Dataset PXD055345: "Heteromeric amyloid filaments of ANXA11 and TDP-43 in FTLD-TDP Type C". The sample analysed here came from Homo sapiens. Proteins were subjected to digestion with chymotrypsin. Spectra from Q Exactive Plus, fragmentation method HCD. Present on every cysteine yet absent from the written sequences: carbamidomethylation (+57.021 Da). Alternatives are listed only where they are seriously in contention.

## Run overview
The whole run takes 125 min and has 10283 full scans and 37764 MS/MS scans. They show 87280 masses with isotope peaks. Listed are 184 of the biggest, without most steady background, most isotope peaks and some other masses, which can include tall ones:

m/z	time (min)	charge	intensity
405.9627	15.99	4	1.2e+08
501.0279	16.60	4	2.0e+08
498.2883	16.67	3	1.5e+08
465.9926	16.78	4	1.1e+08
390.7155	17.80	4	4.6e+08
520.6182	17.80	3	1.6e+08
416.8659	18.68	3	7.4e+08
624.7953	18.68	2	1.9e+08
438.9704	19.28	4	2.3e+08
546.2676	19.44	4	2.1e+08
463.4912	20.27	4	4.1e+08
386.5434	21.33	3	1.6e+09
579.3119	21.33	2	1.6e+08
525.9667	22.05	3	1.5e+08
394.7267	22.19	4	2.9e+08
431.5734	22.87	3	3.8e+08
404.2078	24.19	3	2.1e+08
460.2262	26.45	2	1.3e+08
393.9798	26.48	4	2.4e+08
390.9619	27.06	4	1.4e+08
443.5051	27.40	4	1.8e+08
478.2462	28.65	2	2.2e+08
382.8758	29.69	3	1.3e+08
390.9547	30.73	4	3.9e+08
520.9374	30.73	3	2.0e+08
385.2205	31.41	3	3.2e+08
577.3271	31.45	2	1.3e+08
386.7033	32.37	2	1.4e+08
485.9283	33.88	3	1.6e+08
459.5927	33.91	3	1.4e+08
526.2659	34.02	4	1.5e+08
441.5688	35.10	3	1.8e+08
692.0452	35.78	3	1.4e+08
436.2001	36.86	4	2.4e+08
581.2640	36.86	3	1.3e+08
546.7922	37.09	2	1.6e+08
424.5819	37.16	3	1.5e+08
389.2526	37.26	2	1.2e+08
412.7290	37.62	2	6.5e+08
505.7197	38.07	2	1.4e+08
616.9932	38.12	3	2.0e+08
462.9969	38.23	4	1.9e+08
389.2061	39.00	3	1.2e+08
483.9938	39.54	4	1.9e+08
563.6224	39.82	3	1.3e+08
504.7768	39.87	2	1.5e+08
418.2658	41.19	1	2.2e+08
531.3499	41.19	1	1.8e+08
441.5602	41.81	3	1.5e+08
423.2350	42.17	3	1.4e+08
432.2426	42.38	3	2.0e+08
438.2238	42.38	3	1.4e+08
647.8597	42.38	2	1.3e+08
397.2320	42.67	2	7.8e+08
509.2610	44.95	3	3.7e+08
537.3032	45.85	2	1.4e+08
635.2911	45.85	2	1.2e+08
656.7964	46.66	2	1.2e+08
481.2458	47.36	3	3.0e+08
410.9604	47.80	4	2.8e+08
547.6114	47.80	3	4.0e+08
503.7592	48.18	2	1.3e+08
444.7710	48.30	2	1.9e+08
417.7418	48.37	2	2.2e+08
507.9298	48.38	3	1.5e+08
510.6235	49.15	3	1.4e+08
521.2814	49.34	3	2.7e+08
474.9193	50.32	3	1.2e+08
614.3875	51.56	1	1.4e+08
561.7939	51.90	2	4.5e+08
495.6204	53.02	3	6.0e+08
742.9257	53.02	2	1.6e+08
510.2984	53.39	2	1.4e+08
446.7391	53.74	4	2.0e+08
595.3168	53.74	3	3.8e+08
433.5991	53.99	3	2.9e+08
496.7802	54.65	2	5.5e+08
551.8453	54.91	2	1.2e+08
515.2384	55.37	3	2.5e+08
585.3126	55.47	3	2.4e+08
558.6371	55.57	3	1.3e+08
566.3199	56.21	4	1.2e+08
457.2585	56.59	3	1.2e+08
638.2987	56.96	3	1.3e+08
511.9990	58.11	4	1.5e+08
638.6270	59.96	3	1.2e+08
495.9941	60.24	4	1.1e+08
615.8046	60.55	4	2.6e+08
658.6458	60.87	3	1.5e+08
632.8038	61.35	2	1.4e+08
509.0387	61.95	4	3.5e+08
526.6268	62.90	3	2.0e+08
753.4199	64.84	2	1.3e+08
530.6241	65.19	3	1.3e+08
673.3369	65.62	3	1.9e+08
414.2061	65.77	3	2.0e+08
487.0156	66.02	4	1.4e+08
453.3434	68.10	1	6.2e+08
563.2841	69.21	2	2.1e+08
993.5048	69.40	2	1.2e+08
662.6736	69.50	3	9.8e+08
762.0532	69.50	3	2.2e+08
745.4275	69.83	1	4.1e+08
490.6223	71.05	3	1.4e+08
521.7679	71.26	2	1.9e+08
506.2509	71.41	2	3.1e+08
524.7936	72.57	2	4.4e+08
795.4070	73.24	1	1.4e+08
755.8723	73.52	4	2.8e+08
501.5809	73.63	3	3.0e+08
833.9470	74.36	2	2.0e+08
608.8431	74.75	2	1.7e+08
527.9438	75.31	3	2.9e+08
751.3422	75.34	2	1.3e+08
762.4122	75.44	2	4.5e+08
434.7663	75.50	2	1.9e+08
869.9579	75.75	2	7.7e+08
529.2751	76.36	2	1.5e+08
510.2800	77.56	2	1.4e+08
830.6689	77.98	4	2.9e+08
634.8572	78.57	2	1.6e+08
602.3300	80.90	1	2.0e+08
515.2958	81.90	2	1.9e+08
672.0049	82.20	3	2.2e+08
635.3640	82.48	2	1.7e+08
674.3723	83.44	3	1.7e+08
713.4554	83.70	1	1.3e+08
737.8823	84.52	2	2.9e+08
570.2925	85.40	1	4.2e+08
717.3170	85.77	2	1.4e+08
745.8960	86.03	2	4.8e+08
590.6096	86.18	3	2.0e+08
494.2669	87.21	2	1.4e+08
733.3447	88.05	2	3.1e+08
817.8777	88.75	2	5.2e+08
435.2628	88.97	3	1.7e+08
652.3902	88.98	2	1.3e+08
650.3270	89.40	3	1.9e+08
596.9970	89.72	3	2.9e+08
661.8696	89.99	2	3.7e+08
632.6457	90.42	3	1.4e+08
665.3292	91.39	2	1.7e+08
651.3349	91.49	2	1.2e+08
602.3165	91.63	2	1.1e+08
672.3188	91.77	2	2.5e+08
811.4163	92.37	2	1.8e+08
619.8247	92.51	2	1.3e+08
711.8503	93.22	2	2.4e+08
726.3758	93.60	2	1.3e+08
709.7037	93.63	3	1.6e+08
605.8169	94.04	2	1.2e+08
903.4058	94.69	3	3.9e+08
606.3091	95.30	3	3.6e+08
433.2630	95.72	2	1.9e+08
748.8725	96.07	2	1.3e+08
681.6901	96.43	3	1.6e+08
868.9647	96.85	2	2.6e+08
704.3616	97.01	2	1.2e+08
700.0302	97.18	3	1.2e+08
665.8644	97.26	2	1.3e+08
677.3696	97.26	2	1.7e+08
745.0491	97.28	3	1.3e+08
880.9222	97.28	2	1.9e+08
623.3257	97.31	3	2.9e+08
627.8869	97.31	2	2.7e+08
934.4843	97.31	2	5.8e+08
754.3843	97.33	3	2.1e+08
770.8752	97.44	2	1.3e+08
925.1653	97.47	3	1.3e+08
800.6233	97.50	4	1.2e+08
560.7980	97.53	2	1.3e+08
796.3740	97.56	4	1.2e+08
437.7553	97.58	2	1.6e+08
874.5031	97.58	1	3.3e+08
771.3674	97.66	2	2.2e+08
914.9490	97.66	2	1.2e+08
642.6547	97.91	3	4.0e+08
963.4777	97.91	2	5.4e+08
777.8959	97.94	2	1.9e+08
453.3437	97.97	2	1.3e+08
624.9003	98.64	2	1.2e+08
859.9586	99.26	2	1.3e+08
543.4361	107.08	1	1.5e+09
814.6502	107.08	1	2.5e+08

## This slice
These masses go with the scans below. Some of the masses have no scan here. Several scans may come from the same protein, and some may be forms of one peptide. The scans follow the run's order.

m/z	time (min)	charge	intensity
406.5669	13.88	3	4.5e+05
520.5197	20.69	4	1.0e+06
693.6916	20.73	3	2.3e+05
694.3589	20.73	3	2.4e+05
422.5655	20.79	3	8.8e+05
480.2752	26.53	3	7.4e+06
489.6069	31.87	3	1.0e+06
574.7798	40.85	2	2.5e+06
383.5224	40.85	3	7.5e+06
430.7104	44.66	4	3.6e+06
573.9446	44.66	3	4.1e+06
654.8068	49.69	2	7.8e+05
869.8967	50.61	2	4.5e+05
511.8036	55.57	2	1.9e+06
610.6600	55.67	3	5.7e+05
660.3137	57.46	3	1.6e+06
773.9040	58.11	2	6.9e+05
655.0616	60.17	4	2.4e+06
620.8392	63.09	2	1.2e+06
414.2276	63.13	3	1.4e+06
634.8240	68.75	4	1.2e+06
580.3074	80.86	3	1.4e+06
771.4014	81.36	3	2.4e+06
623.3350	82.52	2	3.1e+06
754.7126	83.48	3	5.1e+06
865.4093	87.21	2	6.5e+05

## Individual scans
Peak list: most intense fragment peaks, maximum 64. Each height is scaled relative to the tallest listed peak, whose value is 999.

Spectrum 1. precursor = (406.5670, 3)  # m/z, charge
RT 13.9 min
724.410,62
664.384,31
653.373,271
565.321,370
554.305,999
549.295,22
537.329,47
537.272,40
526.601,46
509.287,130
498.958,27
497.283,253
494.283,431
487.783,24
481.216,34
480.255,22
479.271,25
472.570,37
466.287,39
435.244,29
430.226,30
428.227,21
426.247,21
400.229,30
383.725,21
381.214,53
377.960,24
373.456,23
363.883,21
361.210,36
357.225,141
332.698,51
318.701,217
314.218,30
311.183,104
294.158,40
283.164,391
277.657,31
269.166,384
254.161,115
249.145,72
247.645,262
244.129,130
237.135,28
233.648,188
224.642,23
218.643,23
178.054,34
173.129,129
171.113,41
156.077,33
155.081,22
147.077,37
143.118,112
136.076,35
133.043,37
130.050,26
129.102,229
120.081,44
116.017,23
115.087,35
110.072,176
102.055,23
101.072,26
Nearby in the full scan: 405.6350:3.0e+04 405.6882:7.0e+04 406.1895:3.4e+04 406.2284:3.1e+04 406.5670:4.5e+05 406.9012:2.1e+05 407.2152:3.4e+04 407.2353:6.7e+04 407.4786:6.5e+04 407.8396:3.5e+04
Explained peaks: 147.077 y1 +Q, 244.129 y2 +P, 400.229 y3 +R, 497.283 y4 +P, 249.145 y4²⁺, 554.305 y5 +G, 277.657 y5²⁺, 653.373 y6 +V, 724.410 y7 +A, 509.287 y9²⁺ +RH, 357.225 b3 +SLR, 494.283 b4 +H, 247.645 b4²⁺, 565.321 b5 +A, 283.164 b5²⁺, 664.384 b6 +V, 332.698 b6²⁺, 361.210 b7²⁺ +G, 487.783 b9²⁺ +PR, 130.050 y1-NH3, 480.255 y4-NH3, 479.271 b9-NH3²⁺, 173.129 a2, 466.287 a4, 537.329 a5, 143.118 AV-CO internal, 155.081 GP internal, 171.113 AV internal, 254.161 PR internal, 311.183 GPR internal, 101.072 imm. Q, 110.072 imm. H
Shortlist:
1. SLRHAVGPRPQ: 99%
Source protein: Protein kinase C epsilon type (PRKCE, Q02156)

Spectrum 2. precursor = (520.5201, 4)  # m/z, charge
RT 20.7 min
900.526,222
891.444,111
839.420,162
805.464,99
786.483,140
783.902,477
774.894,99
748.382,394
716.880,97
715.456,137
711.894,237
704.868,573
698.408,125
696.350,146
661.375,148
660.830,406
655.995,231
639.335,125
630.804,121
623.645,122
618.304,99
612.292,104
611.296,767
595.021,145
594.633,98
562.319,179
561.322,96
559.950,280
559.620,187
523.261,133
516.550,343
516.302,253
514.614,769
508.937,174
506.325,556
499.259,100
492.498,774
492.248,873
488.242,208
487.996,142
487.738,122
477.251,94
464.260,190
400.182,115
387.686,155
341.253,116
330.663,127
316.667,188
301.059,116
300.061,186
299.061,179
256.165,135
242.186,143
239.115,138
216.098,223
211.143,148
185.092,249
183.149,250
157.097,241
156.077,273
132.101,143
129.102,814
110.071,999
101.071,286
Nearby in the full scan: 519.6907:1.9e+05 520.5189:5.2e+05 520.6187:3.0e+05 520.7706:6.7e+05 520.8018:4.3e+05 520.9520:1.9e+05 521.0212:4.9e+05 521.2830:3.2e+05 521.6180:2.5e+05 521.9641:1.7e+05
Explained peaks: 132.101 y1 +L, 562.319 y5, 704.868 y13²⁺, 748.382 y14²⁺ +S, 499.259 y14³⁺, 783.902 y15²⁺ +A, 891.444 y17²⁺ +SQ, 594.633 y17³⁺, 623.645 y18³⁺ +S, 655.995 y19³⁺ +P, 492.248 y19⁴⁺, 211.143 b2 +LP, 696.350 y13-NH3²⁺, 774.894 y15-H2O²⁺, 839.420 y16-NH3²⁺, 183.149 a2, 400.182 PSSQ internal, 101.071 imm. Q, 110.071 imm. H, 492.498 y19⁴⁺ M+1
Shortlist:
1. LPSSQASPSRPSQGHSKSQL: 90%
Source protein: YLP motif-containing protein 1 (YLPM1, P49750)

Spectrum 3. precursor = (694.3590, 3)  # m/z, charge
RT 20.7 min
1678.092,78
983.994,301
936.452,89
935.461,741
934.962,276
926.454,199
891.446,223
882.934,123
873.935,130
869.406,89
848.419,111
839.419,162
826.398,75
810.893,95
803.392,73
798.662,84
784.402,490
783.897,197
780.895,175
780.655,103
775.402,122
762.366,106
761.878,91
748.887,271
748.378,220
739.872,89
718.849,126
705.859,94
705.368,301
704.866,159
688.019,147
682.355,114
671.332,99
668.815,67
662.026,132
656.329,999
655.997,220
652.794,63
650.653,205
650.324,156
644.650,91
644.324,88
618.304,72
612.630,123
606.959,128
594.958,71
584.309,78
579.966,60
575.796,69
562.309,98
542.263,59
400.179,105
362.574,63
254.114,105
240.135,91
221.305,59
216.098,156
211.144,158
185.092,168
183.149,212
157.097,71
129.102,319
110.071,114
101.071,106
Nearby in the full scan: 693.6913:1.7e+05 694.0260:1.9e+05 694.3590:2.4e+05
Explained peaks: 562.309 y5, 656.329 y12²⁺, 704.866 y13²⁺ +P, 748.378 y14²⁺ +S, 783.897 y15²⁺ +A, 891.446 y17²⁺ +SQ, 934.962 y18²⁺ +S, 655.997 y19³⁺ +P, 211.144 b2 +LP, 584.309 b6, 671.332 b7 +S, 682.355 y6-NH3, 739.872 y14-NH3²⁺, 839.419 y16-NH3²⁺, 882.934 y17-NH3²⁺, 926.454 y18-NH3²⁺, 183.149 a2, 688.019 precursor-NH3³⁺, 400.179 PSSQ internal, 101.071 imm. Q, 110.071 imm. H, 705.368 y13²⁺ M+1, 784.402 y15²⁺ M+1, 935.461 y18²⁺ M+1
Shortlist:
1. LPSSQASPSRPSQGHSKSQL with an M+2 precursor: 90%
Source protein: YLP motif-containing protein 1 (YLPM1, P49750)

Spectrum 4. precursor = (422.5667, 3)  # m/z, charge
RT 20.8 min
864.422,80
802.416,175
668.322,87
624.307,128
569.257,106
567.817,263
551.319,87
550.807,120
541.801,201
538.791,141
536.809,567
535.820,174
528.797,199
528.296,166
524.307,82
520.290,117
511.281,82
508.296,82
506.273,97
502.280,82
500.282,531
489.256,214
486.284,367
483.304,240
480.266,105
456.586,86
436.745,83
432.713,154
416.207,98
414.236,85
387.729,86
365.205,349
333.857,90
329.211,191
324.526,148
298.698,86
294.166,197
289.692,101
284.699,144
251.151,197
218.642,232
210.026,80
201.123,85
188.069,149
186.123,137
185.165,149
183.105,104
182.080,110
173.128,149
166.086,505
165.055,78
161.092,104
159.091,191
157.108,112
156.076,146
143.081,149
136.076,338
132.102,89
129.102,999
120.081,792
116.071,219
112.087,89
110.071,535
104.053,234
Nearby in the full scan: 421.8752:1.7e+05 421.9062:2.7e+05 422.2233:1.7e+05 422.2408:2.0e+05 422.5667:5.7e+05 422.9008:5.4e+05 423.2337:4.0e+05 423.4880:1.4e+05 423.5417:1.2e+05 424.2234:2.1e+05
Explained peaks: 166.086 y1 +F, 802.416 y7, 294.166 b2 +RH, 365.205 b3 +A, 183.105 b3²⁺, 387.729 b7²⁺, 500.282 b9²⁺ +PQ, 550.807 b10²⁺ +T, 541.801 b10-H2O²⁺, 110.071 imm. H, 112.087 imm. R-NH3, 120.081 imm. F
Shortlist:
1. RHAVGPRPQTF: 99%
Source protein: Protein kinase C epsilon type (PRKCE, Q02156)

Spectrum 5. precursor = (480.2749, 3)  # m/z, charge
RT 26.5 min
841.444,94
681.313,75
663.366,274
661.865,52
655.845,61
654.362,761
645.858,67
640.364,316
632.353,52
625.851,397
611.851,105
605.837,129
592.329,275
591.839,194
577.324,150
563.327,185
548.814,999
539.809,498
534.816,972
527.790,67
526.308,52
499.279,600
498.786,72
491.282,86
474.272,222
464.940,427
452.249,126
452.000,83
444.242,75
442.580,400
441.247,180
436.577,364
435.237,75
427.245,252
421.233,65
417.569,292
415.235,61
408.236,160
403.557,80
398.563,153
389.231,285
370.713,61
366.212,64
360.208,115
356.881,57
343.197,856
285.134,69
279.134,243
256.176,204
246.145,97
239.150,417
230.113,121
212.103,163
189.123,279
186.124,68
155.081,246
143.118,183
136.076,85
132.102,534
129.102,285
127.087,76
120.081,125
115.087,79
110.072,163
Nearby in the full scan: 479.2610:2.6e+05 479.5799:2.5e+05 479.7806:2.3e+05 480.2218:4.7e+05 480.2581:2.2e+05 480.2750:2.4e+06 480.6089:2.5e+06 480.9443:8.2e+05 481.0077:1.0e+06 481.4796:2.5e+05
Explained peaks: 132.102 y1 +L, 189.123 y2 +G, 246.145 y3 +G, 343.197 y4 +P, 592.329 y12²⁺, 256.176 b2 +VR, 370.713 b7²⁺, 435.237 b8²⁺ +E, 499.279 b9²⁺ +K, 548.814 b10²⁺ +V, 625.851 b12²⁺ +PG, 654.362 b13²⁺ +G, 661.865 y13-NH3²⁺, 239.150 b2-NH3, 120.081 b2-NH3²⁺, 539.809 b10-H2O²⁺, 474.272 precursor-H2O³⁺, 127.087 PG-CO internal, 155.081 PG internal, 212.103 PGG internal
Shortlist:
1. VRPGSSREKVPGGL: 99%
Source protein: YLP motif-containing protein 1 (YLPM1, P49750)

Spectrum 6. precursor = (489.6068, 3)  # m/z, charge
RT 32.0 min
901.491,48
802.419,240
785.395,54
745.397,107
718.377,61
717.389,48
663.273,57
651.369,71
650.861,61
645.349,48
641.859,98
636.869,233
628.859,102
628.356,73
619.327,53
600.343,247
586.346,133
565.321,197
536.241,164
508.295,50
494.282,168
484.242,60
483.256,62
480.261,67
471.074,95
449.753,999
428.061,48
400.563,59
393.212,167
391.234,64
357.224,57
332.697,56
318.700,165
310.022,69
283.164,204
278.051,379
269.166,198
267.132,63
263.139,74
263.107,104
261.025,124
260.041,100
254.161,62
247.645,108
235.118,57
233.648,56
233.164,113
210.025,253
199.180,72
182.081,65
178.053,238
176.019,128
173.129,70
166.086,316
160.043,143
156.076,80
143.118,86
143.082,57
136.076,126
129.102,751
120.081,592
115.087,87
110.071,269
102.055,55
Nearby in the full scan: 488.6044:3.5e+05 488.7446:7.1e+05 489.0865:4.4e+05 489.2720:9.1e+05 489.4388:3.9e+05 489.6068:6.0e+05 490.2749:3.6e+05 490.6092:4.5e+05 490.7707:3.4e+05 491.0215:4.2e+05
Explained peaks: 166.086 y1 +F, 267.132 y2 +T, 745.397 y6, 802.419 y7 +G, 901.491 y8 +V, 357.224 b3 +SLR, 494.282 b4 +H, 247.645 b4²⁺, 565.321 b5 +A, 283.164 b5²⁺, 332.697 b6²⁺ +V, 600.343 b11²⁺, 650.861 b12²⁺ +T, 785.395 y7-NH3, 641.859 b12-H2O²⁺, 173.129 a2, 110.071 imm. H, 120.081 imm. F
Shortlist:
1. SLRHAVGPRPQTF with an M+1 precursor: 99%
Source protein: Protein kinase C epsilon type (PRKCE, Q02156)

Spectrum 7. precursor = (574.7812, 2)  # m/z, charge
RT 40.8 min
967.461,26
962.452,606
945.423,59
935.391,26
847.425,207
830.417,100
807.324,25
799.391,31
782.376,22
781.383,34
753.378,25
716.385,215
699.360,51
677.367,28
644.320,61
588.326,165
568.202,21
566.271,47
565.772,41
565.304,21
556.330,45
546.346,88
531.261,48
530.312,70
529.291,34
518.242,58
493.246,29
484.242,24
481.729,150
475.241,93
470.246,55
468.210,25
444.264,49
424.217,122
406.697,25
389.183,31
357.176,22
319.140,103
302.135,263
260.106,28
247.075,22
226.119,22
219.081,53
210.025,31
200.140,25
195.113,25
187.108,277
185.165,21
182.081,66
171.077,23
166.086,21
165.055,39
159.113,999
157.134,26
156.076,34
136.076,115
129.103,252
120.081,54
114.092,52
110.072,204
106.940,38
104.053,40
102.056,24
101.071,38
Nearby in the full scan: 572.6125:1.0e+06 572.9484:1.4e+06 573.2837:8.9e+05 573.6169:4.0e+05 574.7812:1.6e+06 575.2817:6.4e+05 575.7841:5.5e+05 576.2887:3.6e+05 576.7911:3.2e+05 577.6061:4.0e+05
Explained peaks: 182.081 y1 +Y, 319.140 y2 +H, 475.241 y3 +R, 588.326 y4 +L, 716.385 y5 +Q, 847.425 y6 +M, 424.217 y6²⁺, 962.452 y7 +D, 481.729 y7²⁺, 531.261 y8²⁺ +V, 187.108 b2 +SV, 302.135 b3 +D, 830.417 b7, 484.242 b8²⁺ +H, 699.360 y5-NH3, 945.423 y7-NH3, 159.113 a2, 565.772 precursor-H2O²⁺, 566.271 precursor-NH3²⁺, 219.081 DM-CO internal, 247.075 DM internal, 260.106 MQ internal, 529.291 MQLR internal, 101.071 imm. Q, 104.053 imm. M, 110.072 imm. H, 136.076 imm. Y
Shortlist:
1. SVDMQLRHY: 99%
Source protein: YLP motif-containing protein 1 (YLPM1, P49750)

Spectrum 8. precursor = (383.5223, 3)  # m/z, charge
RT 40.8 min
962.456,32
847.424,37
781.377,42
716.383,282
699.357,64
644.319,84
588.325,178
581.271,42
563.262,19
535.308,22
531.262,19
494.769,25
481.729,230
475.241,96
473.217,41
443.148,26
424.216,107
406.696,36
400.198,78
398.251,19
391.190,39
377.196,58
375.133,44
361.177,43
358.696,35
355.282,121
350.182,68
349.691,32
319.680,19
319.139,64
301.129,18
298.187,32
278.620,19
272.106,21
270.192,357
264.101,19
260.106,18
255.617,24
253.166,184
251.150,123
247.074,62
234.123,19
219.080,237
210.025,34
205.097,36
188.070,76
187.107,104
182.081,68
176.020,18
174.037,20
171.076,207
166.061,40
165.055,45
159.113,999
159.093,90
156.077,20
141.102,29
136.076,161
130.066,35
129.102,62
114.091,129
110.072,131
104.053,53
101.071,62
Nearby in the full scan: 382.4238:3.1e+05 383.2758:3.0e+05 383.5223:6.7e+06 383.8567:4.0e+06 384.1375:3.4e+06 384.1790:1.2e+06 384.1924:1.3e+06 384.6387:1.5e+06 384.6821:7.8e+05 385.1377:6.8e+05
Same neutral mass as scan 7, in a different charge state and at about the same time. The peaks in common include scan 7's y3, y4, y5, y6, y6²⁺, y7, y7²⁺ and y8²⁺.
Explained peaks: 182.081 y1 +Y, 319.139 y2 +H, 475.241 y3 +R, 588.325 y4 +L, 716.383 y5 +Q, 358.696 y5²⁺, 847.424 y6 +M, 424.216 y6²⁺, 962.456 y7 +D, 481.729 y7²⁺, 531.262 y8²⁺ +V, 187.107 b2 +SV, 301.129 y2-H2O, 699.357 y5-NH3, 350.182 y5-NH3²⁺, 473.217 y7-NH3²⁺, 159.113 a2, 219.080 DM-CO internal, 247.074 DM internal, 260.106 MQ internal, 270.192 LR internal, 375.133 DMQ internal, 398.251 QLR internal, 535.308 QLRH internal, 101.071 imm. Q, 104.053 imm. M, 110.072 imm. H, 136.076 imm. Y
Shortlist:
1. SVDMQLRHY: 99%
Source protein: YLP motif-containing protein 1 (YLPM1, P49750)

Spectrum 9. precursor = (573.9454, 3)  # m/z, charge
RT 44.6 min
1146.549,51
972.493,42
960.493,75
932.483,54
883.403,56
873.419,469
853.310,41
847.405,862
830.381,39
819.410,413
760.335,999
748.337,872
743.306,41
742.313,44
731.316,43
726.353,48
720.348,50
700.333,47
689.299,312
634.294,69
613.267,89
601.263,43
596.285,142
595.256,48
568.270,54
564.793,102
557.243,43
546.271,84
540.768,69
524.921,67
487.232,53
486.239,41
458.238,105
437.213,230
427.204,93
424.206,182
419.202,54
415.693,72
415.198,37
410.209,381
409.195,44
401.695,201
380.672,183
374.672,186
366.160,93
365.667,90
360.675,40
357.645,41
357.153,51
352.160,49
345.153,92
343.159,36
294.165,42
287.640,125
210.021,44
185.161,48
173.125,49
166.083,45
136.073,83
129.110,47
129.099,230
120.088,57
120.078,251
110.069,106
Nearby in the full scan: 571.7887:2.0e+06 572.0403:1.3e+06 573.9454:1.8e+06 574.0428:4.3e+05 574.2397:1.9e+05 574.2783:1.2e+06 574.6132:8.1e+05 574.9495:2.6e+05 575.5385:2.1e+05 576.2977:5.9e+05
Explained peaks: 437.213 y3 +RDF, 287.640 y4²⁺ +H, 689.299 y5 +D, 345.153 y5²⁺, 760.335 y6 +A, 380.672 y6²⁺, 873.419 y7 +I, 972.493 y8 +V, 524.921 y13³⁺, 419.202 b3 +FDR, 634.294 b5 +QS, 748.337 b6 +N, 374.672 b6²⁺, 847.405 b7 +V, 424.206 b7²⁺, 960.493 b8 +I, 1146.549 b10 +AD, 557.243 y4-NH3, 743.306 y6-NH3, 731.316 b6-NH3, 365.667 b6-H2O²⁺, 366.160 b6-NH3²⁺, 830.381 b7-NH3, 415.198 b7-H2O²⁺, 415.693 b7-NH3²⁺, 819.410 a7, 568.270 precursor-NH3³⁺, 294.165 HR internal, 409.195 DHR internal, 486.239 RQSN internal, 110.069 imm. H
Shortlist:
1. FDRQSNVIADHRDF: 99%
Source protein: YLP motif-containing protein 1 (YLPM1, P49750)

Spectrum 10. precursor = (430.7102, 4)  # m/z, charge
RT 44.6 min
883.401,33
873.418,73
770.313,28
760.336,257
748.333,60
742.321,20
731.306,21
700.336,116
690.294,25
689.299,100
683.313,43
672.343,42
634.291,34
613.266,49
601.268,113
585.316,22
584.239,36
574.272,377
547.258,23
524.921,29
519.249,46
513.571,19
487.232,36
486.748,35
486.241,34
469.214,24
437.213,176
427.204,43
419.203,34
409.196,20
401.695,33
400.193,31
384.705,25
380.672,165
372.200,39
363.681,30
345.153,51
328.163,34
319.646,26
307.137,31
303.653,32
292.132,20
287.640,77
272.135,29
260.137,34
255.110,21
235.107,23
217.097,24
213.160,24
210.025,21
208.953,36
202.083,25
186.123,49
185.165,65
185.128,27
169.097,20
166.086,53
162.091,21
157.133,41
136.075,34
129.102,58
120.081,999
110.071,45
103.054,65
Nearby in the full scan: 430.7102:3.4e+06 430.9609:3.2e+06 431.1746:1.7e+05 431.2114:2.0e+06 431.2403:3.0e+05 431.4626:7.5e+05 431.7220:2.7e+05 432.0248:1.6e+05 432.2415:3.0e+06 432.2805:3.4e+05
The same neutral mass as scan 9, in a different charge state and at about the same time. The peaks in common include scan 9's y3, y4²⁺, y5, y5²⁺, y6, y6²⁺, y7 and y13³⁺.
Explained peaks: 166.086 y1 +F, 437.213 y3 +RD, 574.272 y4 +H, 287.640 y4²⁺, 689.299 y5 +D, 345.153 y5²⁺, 760.336 y6 +A, 380.672 y6²⁺, 873.418 y7 +I, 486.748 y8²⁺ +V, 524.921 y13³⁺, 419.203 b3 +FDR, 547.258 b4 +Q, 634.291 b5 +S, 748.333 b6 +N, 742.321 y6-H2O, 731.306 b6-NH3, 235.107 a2, 157.133 IA-CO internal, 185.128 IA internal, 185.165 VI-CO internal, 202.083 SN internal, 213.160 VI internal, 272.135 DR internal, 372.200 RQS internal, 400.193 DRQ internal, 409.196 DHR internal, 486.241 RQSN internal, 110.071 imm. H, 120.081 imm. F
Shortlist:
1. FDRQSNVIADHRDF: 99%
Source protein: YLP motif-containing protein 1 (YLPM1, P49750)

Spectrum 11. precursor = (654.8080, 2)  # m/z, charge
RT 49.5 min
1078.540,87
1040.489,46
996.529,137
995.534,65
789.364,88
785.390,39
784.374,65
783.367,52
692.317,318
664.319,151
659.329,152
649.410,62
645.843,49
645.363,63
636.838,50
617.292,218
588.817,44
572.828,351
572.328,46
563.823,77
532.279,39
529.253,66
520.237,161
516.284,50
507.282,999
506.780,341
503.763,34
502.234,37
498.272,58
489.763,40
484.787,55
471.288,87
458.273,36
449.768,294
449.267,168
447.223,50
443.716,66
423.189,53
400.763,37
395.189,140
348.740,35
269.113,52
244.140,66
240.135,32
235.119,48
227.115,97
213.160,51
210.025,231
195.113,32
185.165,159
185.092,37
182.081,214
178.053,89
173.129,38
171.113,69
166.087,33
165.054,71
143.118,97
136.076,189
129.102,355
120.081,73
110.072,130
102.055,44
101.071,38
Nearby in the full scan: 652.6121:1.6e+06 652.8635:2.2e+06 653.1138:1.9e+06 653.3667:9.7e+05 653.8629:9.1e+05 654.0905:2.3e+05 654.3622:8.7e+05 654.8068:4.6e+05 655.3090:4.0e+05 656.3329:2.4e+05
Explained peaks: 182.081 y1 +Y, 269.113 y2 +S, 423.189 y4 +PG, 520.237 y5 +P, 617.292 y6 +P, 244.140 b2 +SR, 529.253 b5 +PGM, 692.317 b6 +Y, 789.364 b7 +P, 395.189 b7²⁺, 443.716 b8²⁺ +P, 1040.489 b10 +PG, 502.234 y5-H2O, 227.115 b2-NH3, 664.319 a6, 136.076 imm. Y
Shortlist:
1. SRPGMYPPPGSY: 99%
Source protein: YLP motif-containing protein 1 (YLPM1, P49750)

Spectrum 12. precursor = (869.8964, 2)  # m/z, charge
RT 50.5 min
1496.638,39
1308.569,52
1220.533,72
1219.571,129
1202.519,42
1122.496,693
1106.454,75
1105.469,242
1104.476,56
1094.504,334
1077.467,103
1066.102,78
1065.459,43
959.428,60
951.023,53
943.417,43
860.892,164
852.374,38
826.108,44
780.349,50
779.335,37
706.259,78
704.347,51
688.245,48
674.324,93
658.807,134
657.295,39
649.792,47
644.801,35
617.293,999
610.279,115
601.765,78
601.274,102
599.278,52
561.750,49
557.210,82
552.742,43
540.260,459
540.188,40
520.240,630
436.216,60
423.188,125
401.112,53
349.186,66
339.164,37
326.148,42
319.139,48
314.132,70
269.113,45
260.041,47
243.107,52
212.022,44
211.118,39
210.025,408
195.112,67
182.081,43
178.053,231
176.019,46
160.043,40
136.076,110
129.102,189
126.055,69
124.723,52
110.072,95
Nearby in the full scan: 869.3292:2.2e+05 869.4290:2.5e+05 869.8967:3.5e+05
Against scan 11, this peptide measures about 430.18 Da heavier. Shared peaks include that scan's y1, y2, y4, y5 and y6. Shifted by that mass, divided by the ion's charge: scan 11's b2 to 674.324 (b6 here), b5 to 959.428 (b9 here), b6 to 1122.496 (b10 here), b7²⁺ to 610.279 (b11²⁺ here), b8²⁺ to 658.807 (b12²⁺ here).
Explained peaks: 182.081 y1 +Y, 269.113 y2 +S, 423.188 y4 +PG, 520.240 y5 +P, 617.293 y6 +P, 780.349 y7 +Y, 1065.459 y10 +PGM, 243.107 b2 +QN, 674.324 b6, 959.428 b9 +PGM, 1122.496 b10 +Y, 561.750 b10²⁺, 610.279 b11²⁺ +P, 658.807 b12²⁺ +P, 599.278 y6-H2O, 326.148 b3-H2O, 657.295 b6-NH3, 1104.476 b10-H2O, 1105.469 b10-NH3, 552.742 b10-H2O²⁺, 1202.519 b11-NH3, 601.274 b11-H2O²⁺, 601.765 b11-NH3²⁺, 649.792 b12-H2O²⁺, 1094.504 a10, 860.892 precursor-H2O²⁺, 195.112 PP internal, 339.164 PPGS internal, 349.186 PPPG internal, 436.216 PPPGS internal, 136.076 imm. Y
Shortlist:
1. QNTSSRPGMYPPPGSY: 99%
Source protein: YLP motif-containing protein 1 (YLPM1, P49750)

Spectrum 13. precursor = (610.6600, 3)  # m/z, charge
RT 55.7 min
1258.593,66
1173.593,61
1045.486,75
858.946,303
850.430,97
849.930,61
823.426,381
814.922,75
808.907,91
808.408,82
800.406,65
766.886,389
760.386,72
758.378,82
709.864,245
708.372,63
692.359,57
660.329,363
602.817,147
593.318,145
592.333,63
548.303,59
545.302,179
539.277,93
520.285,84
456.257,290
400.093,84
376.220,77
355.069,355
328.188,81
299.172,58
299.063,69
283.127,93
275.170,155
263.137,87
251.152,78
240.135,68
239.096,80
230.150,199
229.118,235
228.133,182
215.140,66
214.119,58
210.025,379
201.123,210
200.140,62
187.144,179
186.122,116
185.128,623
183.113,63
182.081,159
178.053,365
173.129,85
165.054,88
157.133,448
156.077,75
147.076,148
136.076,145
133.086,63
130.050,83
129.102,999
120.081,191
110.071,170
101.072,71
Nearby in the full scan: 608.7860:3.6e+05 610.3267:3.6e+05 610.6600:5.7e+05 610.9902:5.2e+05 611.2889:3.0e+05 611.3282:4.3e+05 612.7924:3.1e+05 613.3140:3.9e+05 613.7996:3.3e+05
Explained peaks: 147.076 y1 +Q, 275.170 y2 +K, 376.220 y3 +T, 548.303 y5 +TA, 545.302 y10²⁺, 602.817 y11²⁺ +D, 660.329 y12²⁺ +D, 709.864 y13²⁺ +V, 766.886 y14²⁺ +N, 823.426 y15²⁺ +L, 858.946 y16²⁺ +A, 185.128 b2 +IA, 692.359 b13²⁺, 130.050 y1-NH3, 758.378 y14-NH3²⁺, 814.922 y15-NH3²⁺, 850.430 y16-NH3²⁺, 157.133 a2, 299.172 ALN internal, 101.072 imm. Q
Shortlist:
1. IALNVDDSRIGQTATKQ: 99%
Source protein: Protein kinase C epsilon type (PRKCE, Q02156)

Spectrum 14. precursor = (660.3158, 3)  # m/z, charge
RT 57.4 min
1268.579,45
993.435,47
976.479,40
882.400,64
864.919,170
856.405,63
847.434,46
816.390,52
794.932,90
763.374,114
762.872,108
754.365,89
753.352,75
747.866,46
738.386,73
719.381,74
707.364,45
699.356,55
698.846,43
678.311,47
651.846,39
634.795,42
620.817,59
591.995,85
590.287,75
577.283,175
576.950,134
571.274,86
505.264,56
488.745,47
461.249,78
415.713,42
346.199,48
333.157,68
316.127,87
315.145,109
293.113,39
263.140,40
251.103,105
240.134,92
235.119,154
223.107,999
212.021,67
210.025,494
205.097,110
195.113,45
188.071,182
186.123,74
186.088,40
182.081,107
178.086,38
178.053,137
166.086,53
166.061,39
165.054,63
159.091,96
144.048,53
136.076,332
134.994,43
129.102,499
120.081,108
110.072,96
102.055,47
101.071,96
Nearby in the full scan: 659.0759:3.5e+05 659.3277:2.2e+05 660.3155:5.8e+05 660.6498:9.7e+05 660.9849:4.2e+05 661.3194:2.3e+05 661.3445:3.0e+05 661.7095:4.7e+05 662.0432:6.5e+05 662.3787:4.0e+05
Explained peaks: 205.097 y1 +W, 333.157 y2 +Q, 461.249 y3 +K, 590.287 y4 +E, 753.352 y5 +Y, 882.400 y6 +E, 747.866 y11²⁺, 816.390 y12²⁺ +H, 864.919 y13²⁺ +P, 576.950 y13³⁺, 251.103 b2 +SY, 856.405 b7, 315.145 y2-H2O, 316.127 y2-NH3, 993.435 y7-NH3, 223.107 a2, 719.381 PHKDQL internal, 101.071 imm. Q, 102.055 imm. E, 110.072 imm. H, 136.076 imm. Y, 159.091 imm. W, 577.283 y13³⁺ M+1
Shortlist:
1. SYPHKDQLQEYEKQW: 99%
Source protein: YLP motif-containing protein 1 (YLPM1, P49750)

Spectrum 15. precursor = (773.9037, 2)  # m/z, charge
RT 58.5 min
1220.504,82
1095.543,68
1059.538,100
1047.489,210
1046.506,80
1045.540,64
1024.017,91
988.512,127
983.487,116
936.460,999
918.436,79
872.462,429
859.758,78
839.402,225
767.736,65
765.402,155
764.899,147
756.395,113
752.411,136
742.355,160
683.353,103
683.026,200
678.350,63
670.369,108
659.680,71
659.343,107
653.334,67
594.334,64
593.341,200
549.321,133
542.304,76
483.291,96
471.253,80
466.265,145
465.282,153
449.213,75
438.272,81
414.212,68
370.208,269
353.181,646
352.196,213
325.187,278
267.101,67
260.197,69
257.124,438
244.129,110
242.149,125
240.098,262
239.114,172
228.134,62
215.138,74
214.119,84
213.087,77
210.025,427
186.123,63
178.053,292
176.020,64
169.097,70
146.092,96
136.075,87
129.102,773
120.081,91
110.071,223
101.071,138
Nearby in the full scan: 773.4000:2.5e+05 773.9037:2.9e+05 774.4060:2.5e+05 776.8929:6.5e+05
Explained peaks: 267.101 y2 +TM(ox), 742.355 y6, 839.402 y7 +P, 936.460 y8 +P, 257.124 b2 +QQ, 370.208 b3 +I, 483.291 b4 +I, 872.462 y8-CH4SO, 1046.506 y9-H2O, 1047.489 y9-NH3, 239.114 b2-H2O, 240.098 b2-NH3, 352.196 b3-H2O, 353.181 b3-NH3, 465.282 b4-H2O, 466.265 b4-NH3, 593.341 b5-H2O, 101.071 a1, 764.899 precursor-H2O²⁺, 242.149 QI internal, 542.304 PPPHI internal, 670.369 PPPHIQ internal, 110.071 imm. H, 765.402 precursor-H2O²⁺ M+1
Shortlist:
1. QQIIQPPPHIQTM(ox): 90%
2. QQIIQPPPH(ox)IQTM: 5%
Too few site-determining ions to place the modification firmly.
Source protein: YLP motif-containing protein 1 (YLPM1, P49750)

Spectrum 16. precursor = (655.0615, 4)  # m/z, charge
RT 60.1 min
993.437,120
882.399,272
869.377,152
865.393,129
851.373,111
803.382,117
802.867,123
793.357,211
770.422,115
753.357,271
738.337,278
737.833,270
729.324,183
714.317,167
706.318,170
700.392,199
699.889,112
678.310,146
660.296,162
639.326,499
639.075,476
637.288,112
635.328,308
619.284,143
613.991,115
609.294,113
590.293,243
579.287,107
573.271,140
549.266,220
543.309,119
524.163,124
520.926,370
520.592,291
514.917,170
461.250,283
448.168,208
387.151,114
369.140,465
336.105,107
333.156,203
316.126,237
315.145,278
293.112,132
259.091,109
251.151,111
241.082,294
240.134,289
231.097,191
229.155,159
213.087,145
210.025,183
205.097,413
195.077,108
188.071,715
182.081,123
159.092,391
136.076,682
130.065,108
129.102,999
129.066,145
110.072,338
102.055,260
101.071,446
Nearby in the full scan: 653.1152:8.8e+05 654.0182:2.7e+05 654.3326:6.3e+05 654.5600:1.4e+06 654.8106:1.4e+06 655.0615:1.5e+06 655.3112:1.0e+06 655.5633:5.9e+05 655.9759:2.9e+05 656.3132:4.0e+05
Explained peaks: 205.097 y1 +W, 333.156 y2 +Q, 461.250 y3 +K, 590.293 y4 +E, 753.357 y5 +Y, 882.399 y6 +E, 259.091 b2 +EE, 387.151 b3 +Q, 637.288 b5 +LH, 803.382 b13²⁺, 315.145 y2-H2O, 316.126 y2-NH3, 573.271 y4-NH3, 993.437 y7-NH3, 241.082 b2-H2O, 369.140 b3-H2O, 619.284 b5-H2O, 706.318 b6-H2O, 869.377 b7-H2O, 737.833 b12-H2O²⁺, 738.337 b12-NH3²⁺, 102.055 a1, 231.097 a2, 251.151 LH internal, 293.112 EY internal, 549.266 YEKQ internal, 101.071 imm. Q, 110.072 imm. H, 136.076 imm. Y, 159.092 imm. W
Shortlist:
1. EEQLHSYPHKDQLQEYEKQW with an M+2 precursor: 99%
Source protein: YLP motif-containing protein 1 (YLPM1, P49750)

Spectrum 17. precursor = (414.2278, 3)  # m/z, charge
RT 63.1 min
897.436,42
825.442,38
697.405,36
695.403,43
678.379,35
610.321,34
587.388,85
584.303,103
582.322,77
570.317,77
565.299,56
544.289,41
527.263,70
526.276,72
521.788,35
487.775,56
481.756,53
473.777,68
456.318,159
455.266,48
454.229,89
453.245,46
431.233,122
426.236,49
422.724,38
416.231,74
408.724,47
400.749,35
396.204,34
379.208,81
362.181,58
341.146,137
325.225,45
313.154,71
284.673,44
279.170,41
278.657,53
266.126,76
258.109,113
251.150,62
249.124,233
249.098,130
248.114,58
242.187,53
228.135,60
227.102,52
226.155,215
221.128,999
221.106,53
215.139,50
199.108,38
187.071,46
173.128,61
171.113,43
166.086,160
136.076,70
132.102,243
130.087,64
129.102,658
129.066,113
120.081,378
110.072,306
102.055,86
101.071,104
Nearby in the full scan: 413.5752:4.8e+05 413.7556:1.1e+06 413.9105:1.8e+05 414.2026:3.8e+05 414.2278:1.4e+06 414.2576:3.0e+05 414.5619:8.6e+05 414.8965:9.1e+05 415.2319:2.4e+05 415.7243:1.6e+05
Explained peaks: 166.086 y1 +F, 279.170 y2 +L, 416.231 y3 +H, 544.289 y4 +Q, 521.788 y8²⁺, 570.317 y9²⁺ +P, 199.108 b2 +TP, 455.266 b4 +KQ, 228.135 b4²⁺, 584.303 b5 +E, 825.442 b7 +IQ, 481.756 b8²⁺ +H, 526.276 y4-H2O, 527.263 y4-NH3, 897.436 y7-NH3, 171.113 a2, 379.208 IQH internal, 101.071 imm. Q, 102.055 imm. E, 110.072 imm. H, 120.081 imm. F
Shortlist:
1. TPKQEIQHLF: 99%
Source protein: Dolichyl-diphosphooligosaccharide--protein glycosyltransferase subunit 2 (RPN2, P04844)

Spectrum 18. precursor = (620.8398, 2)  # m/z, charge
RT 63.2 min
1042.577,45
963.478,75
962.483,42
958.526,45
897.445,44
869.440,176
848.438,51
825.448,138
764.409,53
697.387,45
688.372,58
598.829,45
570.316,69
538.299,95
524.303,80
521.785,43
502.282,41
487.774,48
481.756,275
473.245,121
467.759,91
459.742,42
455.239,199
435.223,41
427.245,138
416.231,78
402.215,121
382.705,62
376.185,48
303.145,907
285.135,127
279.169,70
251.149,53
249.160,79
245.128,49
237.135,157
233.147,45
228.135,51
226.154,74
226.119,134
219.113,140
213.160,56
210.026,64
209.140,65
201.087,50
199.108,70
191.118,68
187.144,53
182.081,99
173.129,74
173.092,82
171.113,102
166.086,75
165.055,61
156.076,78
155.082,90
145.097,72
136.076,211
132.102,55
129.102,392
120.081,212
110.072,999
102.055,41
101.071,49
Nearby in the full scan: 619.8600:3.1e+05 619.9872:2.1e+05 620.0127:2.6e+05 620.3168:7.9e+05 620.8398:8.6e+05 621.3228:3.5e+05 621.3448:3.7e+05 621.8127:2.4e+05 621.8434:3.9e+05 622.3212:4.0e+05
Same neutral mass as scan 17, at another charge and at about the same time. The peaks in common include scan 17's b2, b7, b8²⁺, y1, y2, y3, y8²⁺ and y9²⁺.
Explained peaks: 166.086 y1 +F, 279.169 y2 +L, 416.231 y3 +H, 1042.577 y8, 521.785 y8²⁺, 570.316 y9²⁺ +P, 199.108 b2 +TP, 697.387 b6, 825.448 b7 +Q, 481.756 b8²⁺ +H, 538.299 b9²⁺ +L, 897.445 y7-NH3, 473.245 b8-NH3²⁺, 171.113 a2, 101.071 imm. Q, 102.055 imm. E, 110.072 imm. H, 120.081 imm. F
Shortlist:
1. TPKQEIQHLF: 99%
Source protein: Dolichyl-diphosphooligosaccharide--protein glycosyltransferase subunit 2 (RPN2, P04844)

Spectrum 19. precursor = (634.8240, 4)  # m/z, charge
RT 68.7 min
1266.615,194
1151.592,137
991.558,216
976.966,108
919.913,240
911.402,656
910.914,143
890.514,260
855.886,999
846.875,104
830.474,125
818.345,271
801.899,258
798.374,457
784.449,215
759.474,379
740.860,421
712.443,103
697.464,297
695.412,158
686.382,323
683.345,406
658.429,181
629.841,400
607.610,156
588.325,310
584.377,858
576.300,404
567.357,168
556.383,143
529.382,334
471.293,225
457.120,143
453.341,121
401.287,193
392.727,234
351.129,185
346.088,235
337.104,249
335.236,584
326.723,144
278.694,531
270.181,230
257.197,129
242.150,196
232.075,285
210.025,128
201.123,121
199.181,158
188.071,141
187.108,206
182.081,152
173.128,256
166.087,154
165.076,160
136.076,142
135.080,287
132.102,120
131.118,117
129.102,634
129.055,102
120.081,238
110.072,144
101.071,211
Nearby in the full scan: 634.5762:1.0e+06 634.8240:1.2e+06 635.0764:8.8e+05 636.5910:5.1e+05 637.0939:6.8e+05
Explained peaks: 132.102 y1 +L, 401.287 y3 +RI, 529.382 y4 +K, 658.429 y5 +E, 759.474 y6 +T, 890.514 y7 +M, 991.558 y8 +T, 1151.592 y9 +C, 576.300 y9²⁺, 1266.615 y10 +D, 683.345 y11²⁺ +V, 740.860 y12²⁺ +D, 798.374 y13²⁺ +D, 855.886 y14²⁺ +D, 919.913 y15²⁺ +Q, 257.197 b2 +KK, 129.102 b2²⁺, 471.293 b4 +DV, 584.377 b5 +I, 697.464 b6 +L, 846.875 y14-H2O²⁺, 910.914 y15-H2O²⁺, 911.402 y15-NH3²⁺, 556.383 a5, 242.150 LQ internal, 346.088 DDD internal, 101.071 imm. Q
Shortlist:
1. KKDVILQDDDVDCTMTEKRIL with an M+1 precursor: 98%
Source protein: Protein kinase C epsilon type (PRKCE, Q02156)

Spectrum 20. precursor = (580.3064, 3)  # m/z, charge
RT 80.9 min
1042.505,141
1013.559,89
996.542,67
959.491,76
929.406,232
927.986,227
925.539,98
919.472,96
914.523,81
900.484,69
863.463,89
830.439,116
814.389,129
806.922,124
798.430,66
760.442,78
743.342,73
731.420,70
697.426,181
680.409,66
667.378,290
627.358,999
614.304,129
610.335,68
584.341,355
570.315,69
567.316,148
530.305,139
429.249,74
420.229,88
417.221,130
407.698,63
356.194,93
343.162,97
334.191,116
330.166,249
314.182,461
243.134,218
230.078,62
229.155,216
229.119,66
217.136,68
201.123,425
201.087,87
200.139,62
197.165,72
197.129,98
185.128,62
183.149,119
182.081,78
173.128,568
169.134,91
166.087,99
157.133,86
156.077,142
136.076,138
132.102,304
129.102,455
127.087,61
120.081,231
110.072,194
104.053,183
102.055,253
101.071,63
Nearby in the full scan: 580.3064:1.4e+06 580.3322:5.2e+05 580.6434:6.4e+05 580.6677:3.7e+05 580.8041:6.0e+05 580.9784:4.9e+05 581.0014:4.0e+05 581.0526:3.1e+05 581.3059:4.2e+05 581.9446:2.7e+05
Explained peaks: 132.102 y1 +L, 420.229 y3 +CK, 614.304 y5 +GH, 743.342 y6 +E, 814.389 y7 +A, 407.698 y7²⁺, 929.406 y8 +D, 1042.505 y9 +L, 584.341 b5, 697.426 b6 +L, 925.539 b8 +LD, 567.316 b5-NH3, 343.162 LDN internal, 102.055 imm. E, 110.072 imm. H
Shortlist:
1. KLDNILLDAEGHCKL: 90%
Source protein: Protein kinase C epsilon type (PRKCE, Q02156)

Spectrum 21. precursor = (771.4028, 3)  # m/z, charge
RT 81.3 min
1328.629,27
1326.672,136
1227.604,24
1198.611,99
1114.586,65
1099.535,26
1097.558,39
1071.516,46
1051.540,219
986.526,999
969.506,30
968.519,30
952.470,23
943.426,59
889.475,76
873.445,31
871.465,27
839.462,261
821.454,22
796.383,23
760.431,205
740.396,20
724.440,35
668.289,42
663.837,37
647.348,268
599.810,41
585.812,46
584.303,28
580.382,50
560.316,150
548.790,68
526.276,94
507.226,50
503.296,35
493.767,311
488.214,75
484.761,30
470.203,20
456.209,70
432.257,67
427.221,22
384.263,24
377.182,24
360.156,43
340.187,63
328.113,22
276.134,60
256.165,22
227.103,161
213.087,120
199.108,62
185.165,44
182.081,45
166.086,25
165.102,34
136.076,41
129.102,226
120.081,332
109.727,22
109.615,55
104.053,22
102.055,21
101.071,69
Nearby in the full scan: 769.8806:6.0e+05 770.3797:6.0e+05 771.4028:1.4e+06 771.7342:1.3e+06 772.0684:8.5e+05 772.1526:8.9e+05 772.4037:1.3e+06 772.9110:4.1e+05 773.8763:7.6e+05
Explained peaks: 432.257 y4, 503.296 y5 +A, 560.316 y6 +G, 647.348 y7 +S, 760.431 y8 +L, 889.475 y9 +E, 986.526 y10 +P, 493.767 y10²⁺, 1114.586 y11 +Q, 256.165 b3 +VGV, 384.263 b4 +K, 580.382 b6 +PV, 724.440 b8 +GS, 839.462 b9 +D, 1051.540 b11 +PD, 526.276 b11²⁺, 1198.611 b12 +F, 599.810 b12²⁺, 1326.672 b13 +Q, 663.837 b13²⁺, 871.465 y9-H2O, 968.519 y10-H2O, 969.506 y10-NH3, 484.761 y10-H2O²⁺, 1097.558 y11-NH3, 548.790 y11-H2O²⁺, 821.454 b9-H2O, 129.102 a2, 199.108 PE-CO internal, 213.087 DP internal, 227.103 PE internal, 276.134 FQ internal, 328.113 DPD internal, 340.187 PEL internal, 360.156 PDF internal, 427.221 PELS internal, 456.209 PVGSD internal, 488.214 PDFQ internal, 101.071 imm. Q, 102.055 imm. E, 120.081 imm. F
Shortlist:
1. VGVKPVGSDPDFQPELSGAGSRL: 99%
Source protein: Thioredoxin-like protein 1 (TXNL1, O43396)

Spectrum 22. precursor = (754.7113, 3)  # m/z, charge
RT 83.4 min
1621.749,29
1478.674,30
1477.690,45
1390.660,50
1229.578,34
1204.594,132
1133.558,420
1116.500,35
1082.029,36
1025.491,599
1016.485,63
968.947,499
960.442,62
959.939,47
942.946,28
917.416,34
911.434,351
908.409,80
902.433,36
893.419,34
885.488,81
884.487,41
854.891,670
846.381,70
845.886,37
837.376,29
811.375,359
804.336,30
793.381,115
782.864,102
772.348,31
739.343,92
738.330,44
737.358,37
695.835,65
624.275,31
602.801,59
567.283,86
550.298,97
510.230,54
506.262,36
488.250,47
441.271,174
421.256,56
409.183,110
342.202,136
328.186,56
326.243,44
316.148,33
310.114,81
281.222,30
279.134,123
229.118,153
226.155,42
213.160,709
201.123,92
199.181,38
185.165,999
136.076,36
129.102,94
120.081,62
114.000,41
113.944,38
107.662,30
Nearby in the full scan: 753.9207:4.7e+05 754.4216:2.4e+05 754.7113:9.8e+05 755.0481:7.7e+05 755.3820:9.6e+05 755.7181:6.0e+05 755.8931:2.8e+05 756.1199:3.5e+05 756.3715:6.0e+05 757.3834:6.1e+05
Explained peaks: 421.256 y3 +RVF, 550.298 y4 +E, 793.381 y6 +NE, 908.409 y7 +D, 1133.558 y9 +PK, 567.283 y9²⁺, 1204.594 y10 +A, 602.801 y10²⁺, 1390.660 y12 +GE, 695.835 y12²⁺, 1477.690 y13 +S, 739.343 y13²⁺, 782.864 y14²⁺ +S, 1621.749 y15 +G, 811.375 y15²⁺, 854.891 y16²⁺ +S, 911.434 y17²⁺ +L, 968.947 y18²⁺ +D, 1025.491 y19²⁺ +I, 1082.029 y20²⁺ +I, 213.160 b2 +VI, 326.243 b3 +I, 441.271 b4 +D, 845.886 y16-H2O²⁺, 846.381 y16-NH3²⁺, 902.433 y17-H2O²⁺, 959.939 y18-H2O²⁺, 960.442 y18-NH3²⁺, 1016.485 y19-H2O²⁺, 185.165 a2, 201.123 LS internal, 226.155 PK internal, 229.118 ID internal, 316.148 DLS internal, 342.202 IID internal, 120.081 imm. F
Shortlist:
1. VIIDLSGSSGEAPKDNEERVF: 99%
Source protein: Protein kinase C epsilon type (PRKCE, Q02156)

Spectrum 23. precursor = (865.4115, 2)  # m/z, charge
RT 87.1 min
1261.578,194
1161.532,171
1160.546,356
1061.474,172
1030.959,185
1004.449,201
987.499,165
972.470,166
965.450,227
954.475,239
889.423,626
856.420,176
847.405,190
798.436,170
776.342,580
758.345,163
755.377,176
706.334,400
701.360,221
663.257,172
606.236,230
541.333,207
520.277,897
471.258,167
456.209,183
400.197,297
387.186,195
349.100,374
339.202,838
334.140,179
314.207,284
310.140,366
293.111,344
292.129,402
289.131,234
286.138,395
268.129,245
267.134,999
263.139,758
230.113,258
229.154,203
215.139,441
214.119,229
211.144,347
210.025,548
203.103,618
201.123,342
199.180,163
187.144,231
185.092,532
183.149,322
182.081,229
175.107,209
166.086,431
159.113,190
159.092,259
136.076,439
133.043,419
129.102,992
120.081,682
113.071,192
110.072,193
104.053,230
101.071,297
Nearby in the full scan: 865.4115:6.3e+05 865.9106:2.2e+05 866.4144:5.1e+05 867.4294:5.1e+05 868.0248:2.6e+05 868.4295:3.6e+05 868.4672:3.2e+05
Explained peaks: 166.086 y1 +F, 267.134 y2 +T, 954.475 y9, 349.100 b3 +GMC, 606.236 b5 +KE, 663.257 b6 +G, 776.342 b7 +I, 889.423 b8 +L, 1004.449 b9 +N(deam), 1061.474 b10 +G, 1160.546 b11 +V, 1261.578 b12 +T, 286.138 LN(deam)G internal, 104.053 imm. M, 120.081 imm. F, 133.043 imm. C(cam)
Shortlist:
1. GMCKEGILN(deam)GVTTTTF: 99%
Source protein: Protein kinase C epsilon type (PRKCE, Q02156)

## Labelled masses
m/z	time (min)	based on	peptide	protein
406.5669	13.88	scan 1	SLRHAVGPRPQ	PRKCE
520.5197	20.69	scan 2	LPSSQASPSRPSQGHSKSQL	YLPM1
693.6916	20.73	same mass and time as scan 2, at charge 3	LPSSQASPSRPSQGHSKSQL	YLPM1
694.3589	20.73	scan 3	LPSSQASPSRPSQGHSKSQL with an M+2 precursor	YLPM1
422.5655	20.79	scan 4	RHAVGPRPQTF	PRKCE
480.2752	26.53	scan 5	VRPGSSREKVPGGL	YLPM1
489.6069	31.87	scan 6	SLRHAVGPRPQTF with an M+1 precursor	PRKCE
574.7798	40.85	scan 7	SVDMQLRHY	YLPM1
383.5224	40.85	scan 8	SVDMQLRHY	YLPM1
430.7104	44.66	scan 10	FDRQSNVIADHRDF	YLPM1
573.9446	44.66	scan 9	FDRQSNVIADHRDF	YLPM1
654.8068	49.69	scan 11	SRPGMYPPPGSY	YLPM1
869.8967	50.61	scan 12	QNTSSRPGMYPPPGSY	YLPM1
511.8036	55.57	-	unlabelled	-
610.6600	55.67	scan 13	IALNVDDSRIGQTATKQ	PRKCE
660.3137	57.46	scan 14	SYPHKDQLQEYEKQW	YLPM1
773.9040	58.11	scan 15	QQIIQPPPHIQTM(ox) (site uncertain)	YLPM1
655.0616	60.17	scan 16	EEQLHSYPHKDQLQEYEKQW with an M+2 precursor	YLPM1
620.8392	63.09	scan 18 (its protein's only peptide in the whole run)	TPKQEIQHLF	RPN2 (rests on one peptide)
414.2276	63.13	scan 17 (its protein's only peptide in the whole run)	TPKQEIQHLF	RPN2 (rests on one peptide)
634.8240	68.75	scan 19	KKDVILQDDDVDCTMTEKRIL with an M+1 precursor	PRKCE
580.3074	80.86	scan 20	KLDNILLDAEGHCKL	PRKCE
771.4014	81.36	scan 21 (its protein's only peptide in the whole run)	VGVKPVGSDPDFQPELSGAGSRL	TXNL1 (rests on one peptide)
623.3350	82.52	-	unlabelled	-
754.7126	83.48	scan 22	VIIDLSGSSGEAPKDNEERVF	PRKCE
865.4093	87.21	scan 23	GMCKEGILN(deam)GVTTTTF	PRKCE

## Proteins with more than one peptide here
- Scans 1, 4, 6, 13, 19, 20, 22 and 23: 8 peptides of Protein kinase C epsilon type (PRKCE, Q02156). These scans cover residues 24-36, 42-58, 127-147, 440-460, 534-548 and 552-567 of its 737 residues.
- Scans 2, 3, 5, 7, 8, 9, 10, 11, 12, 14, 15 and 16: 9 peptides of YLP motif-containing protein 1 (YLPM1, P49750). These scans cover residues 225-244, 420-441, 463-482, 1084-1097, 1497-1512 and 1696-1709 of its 2146 residues.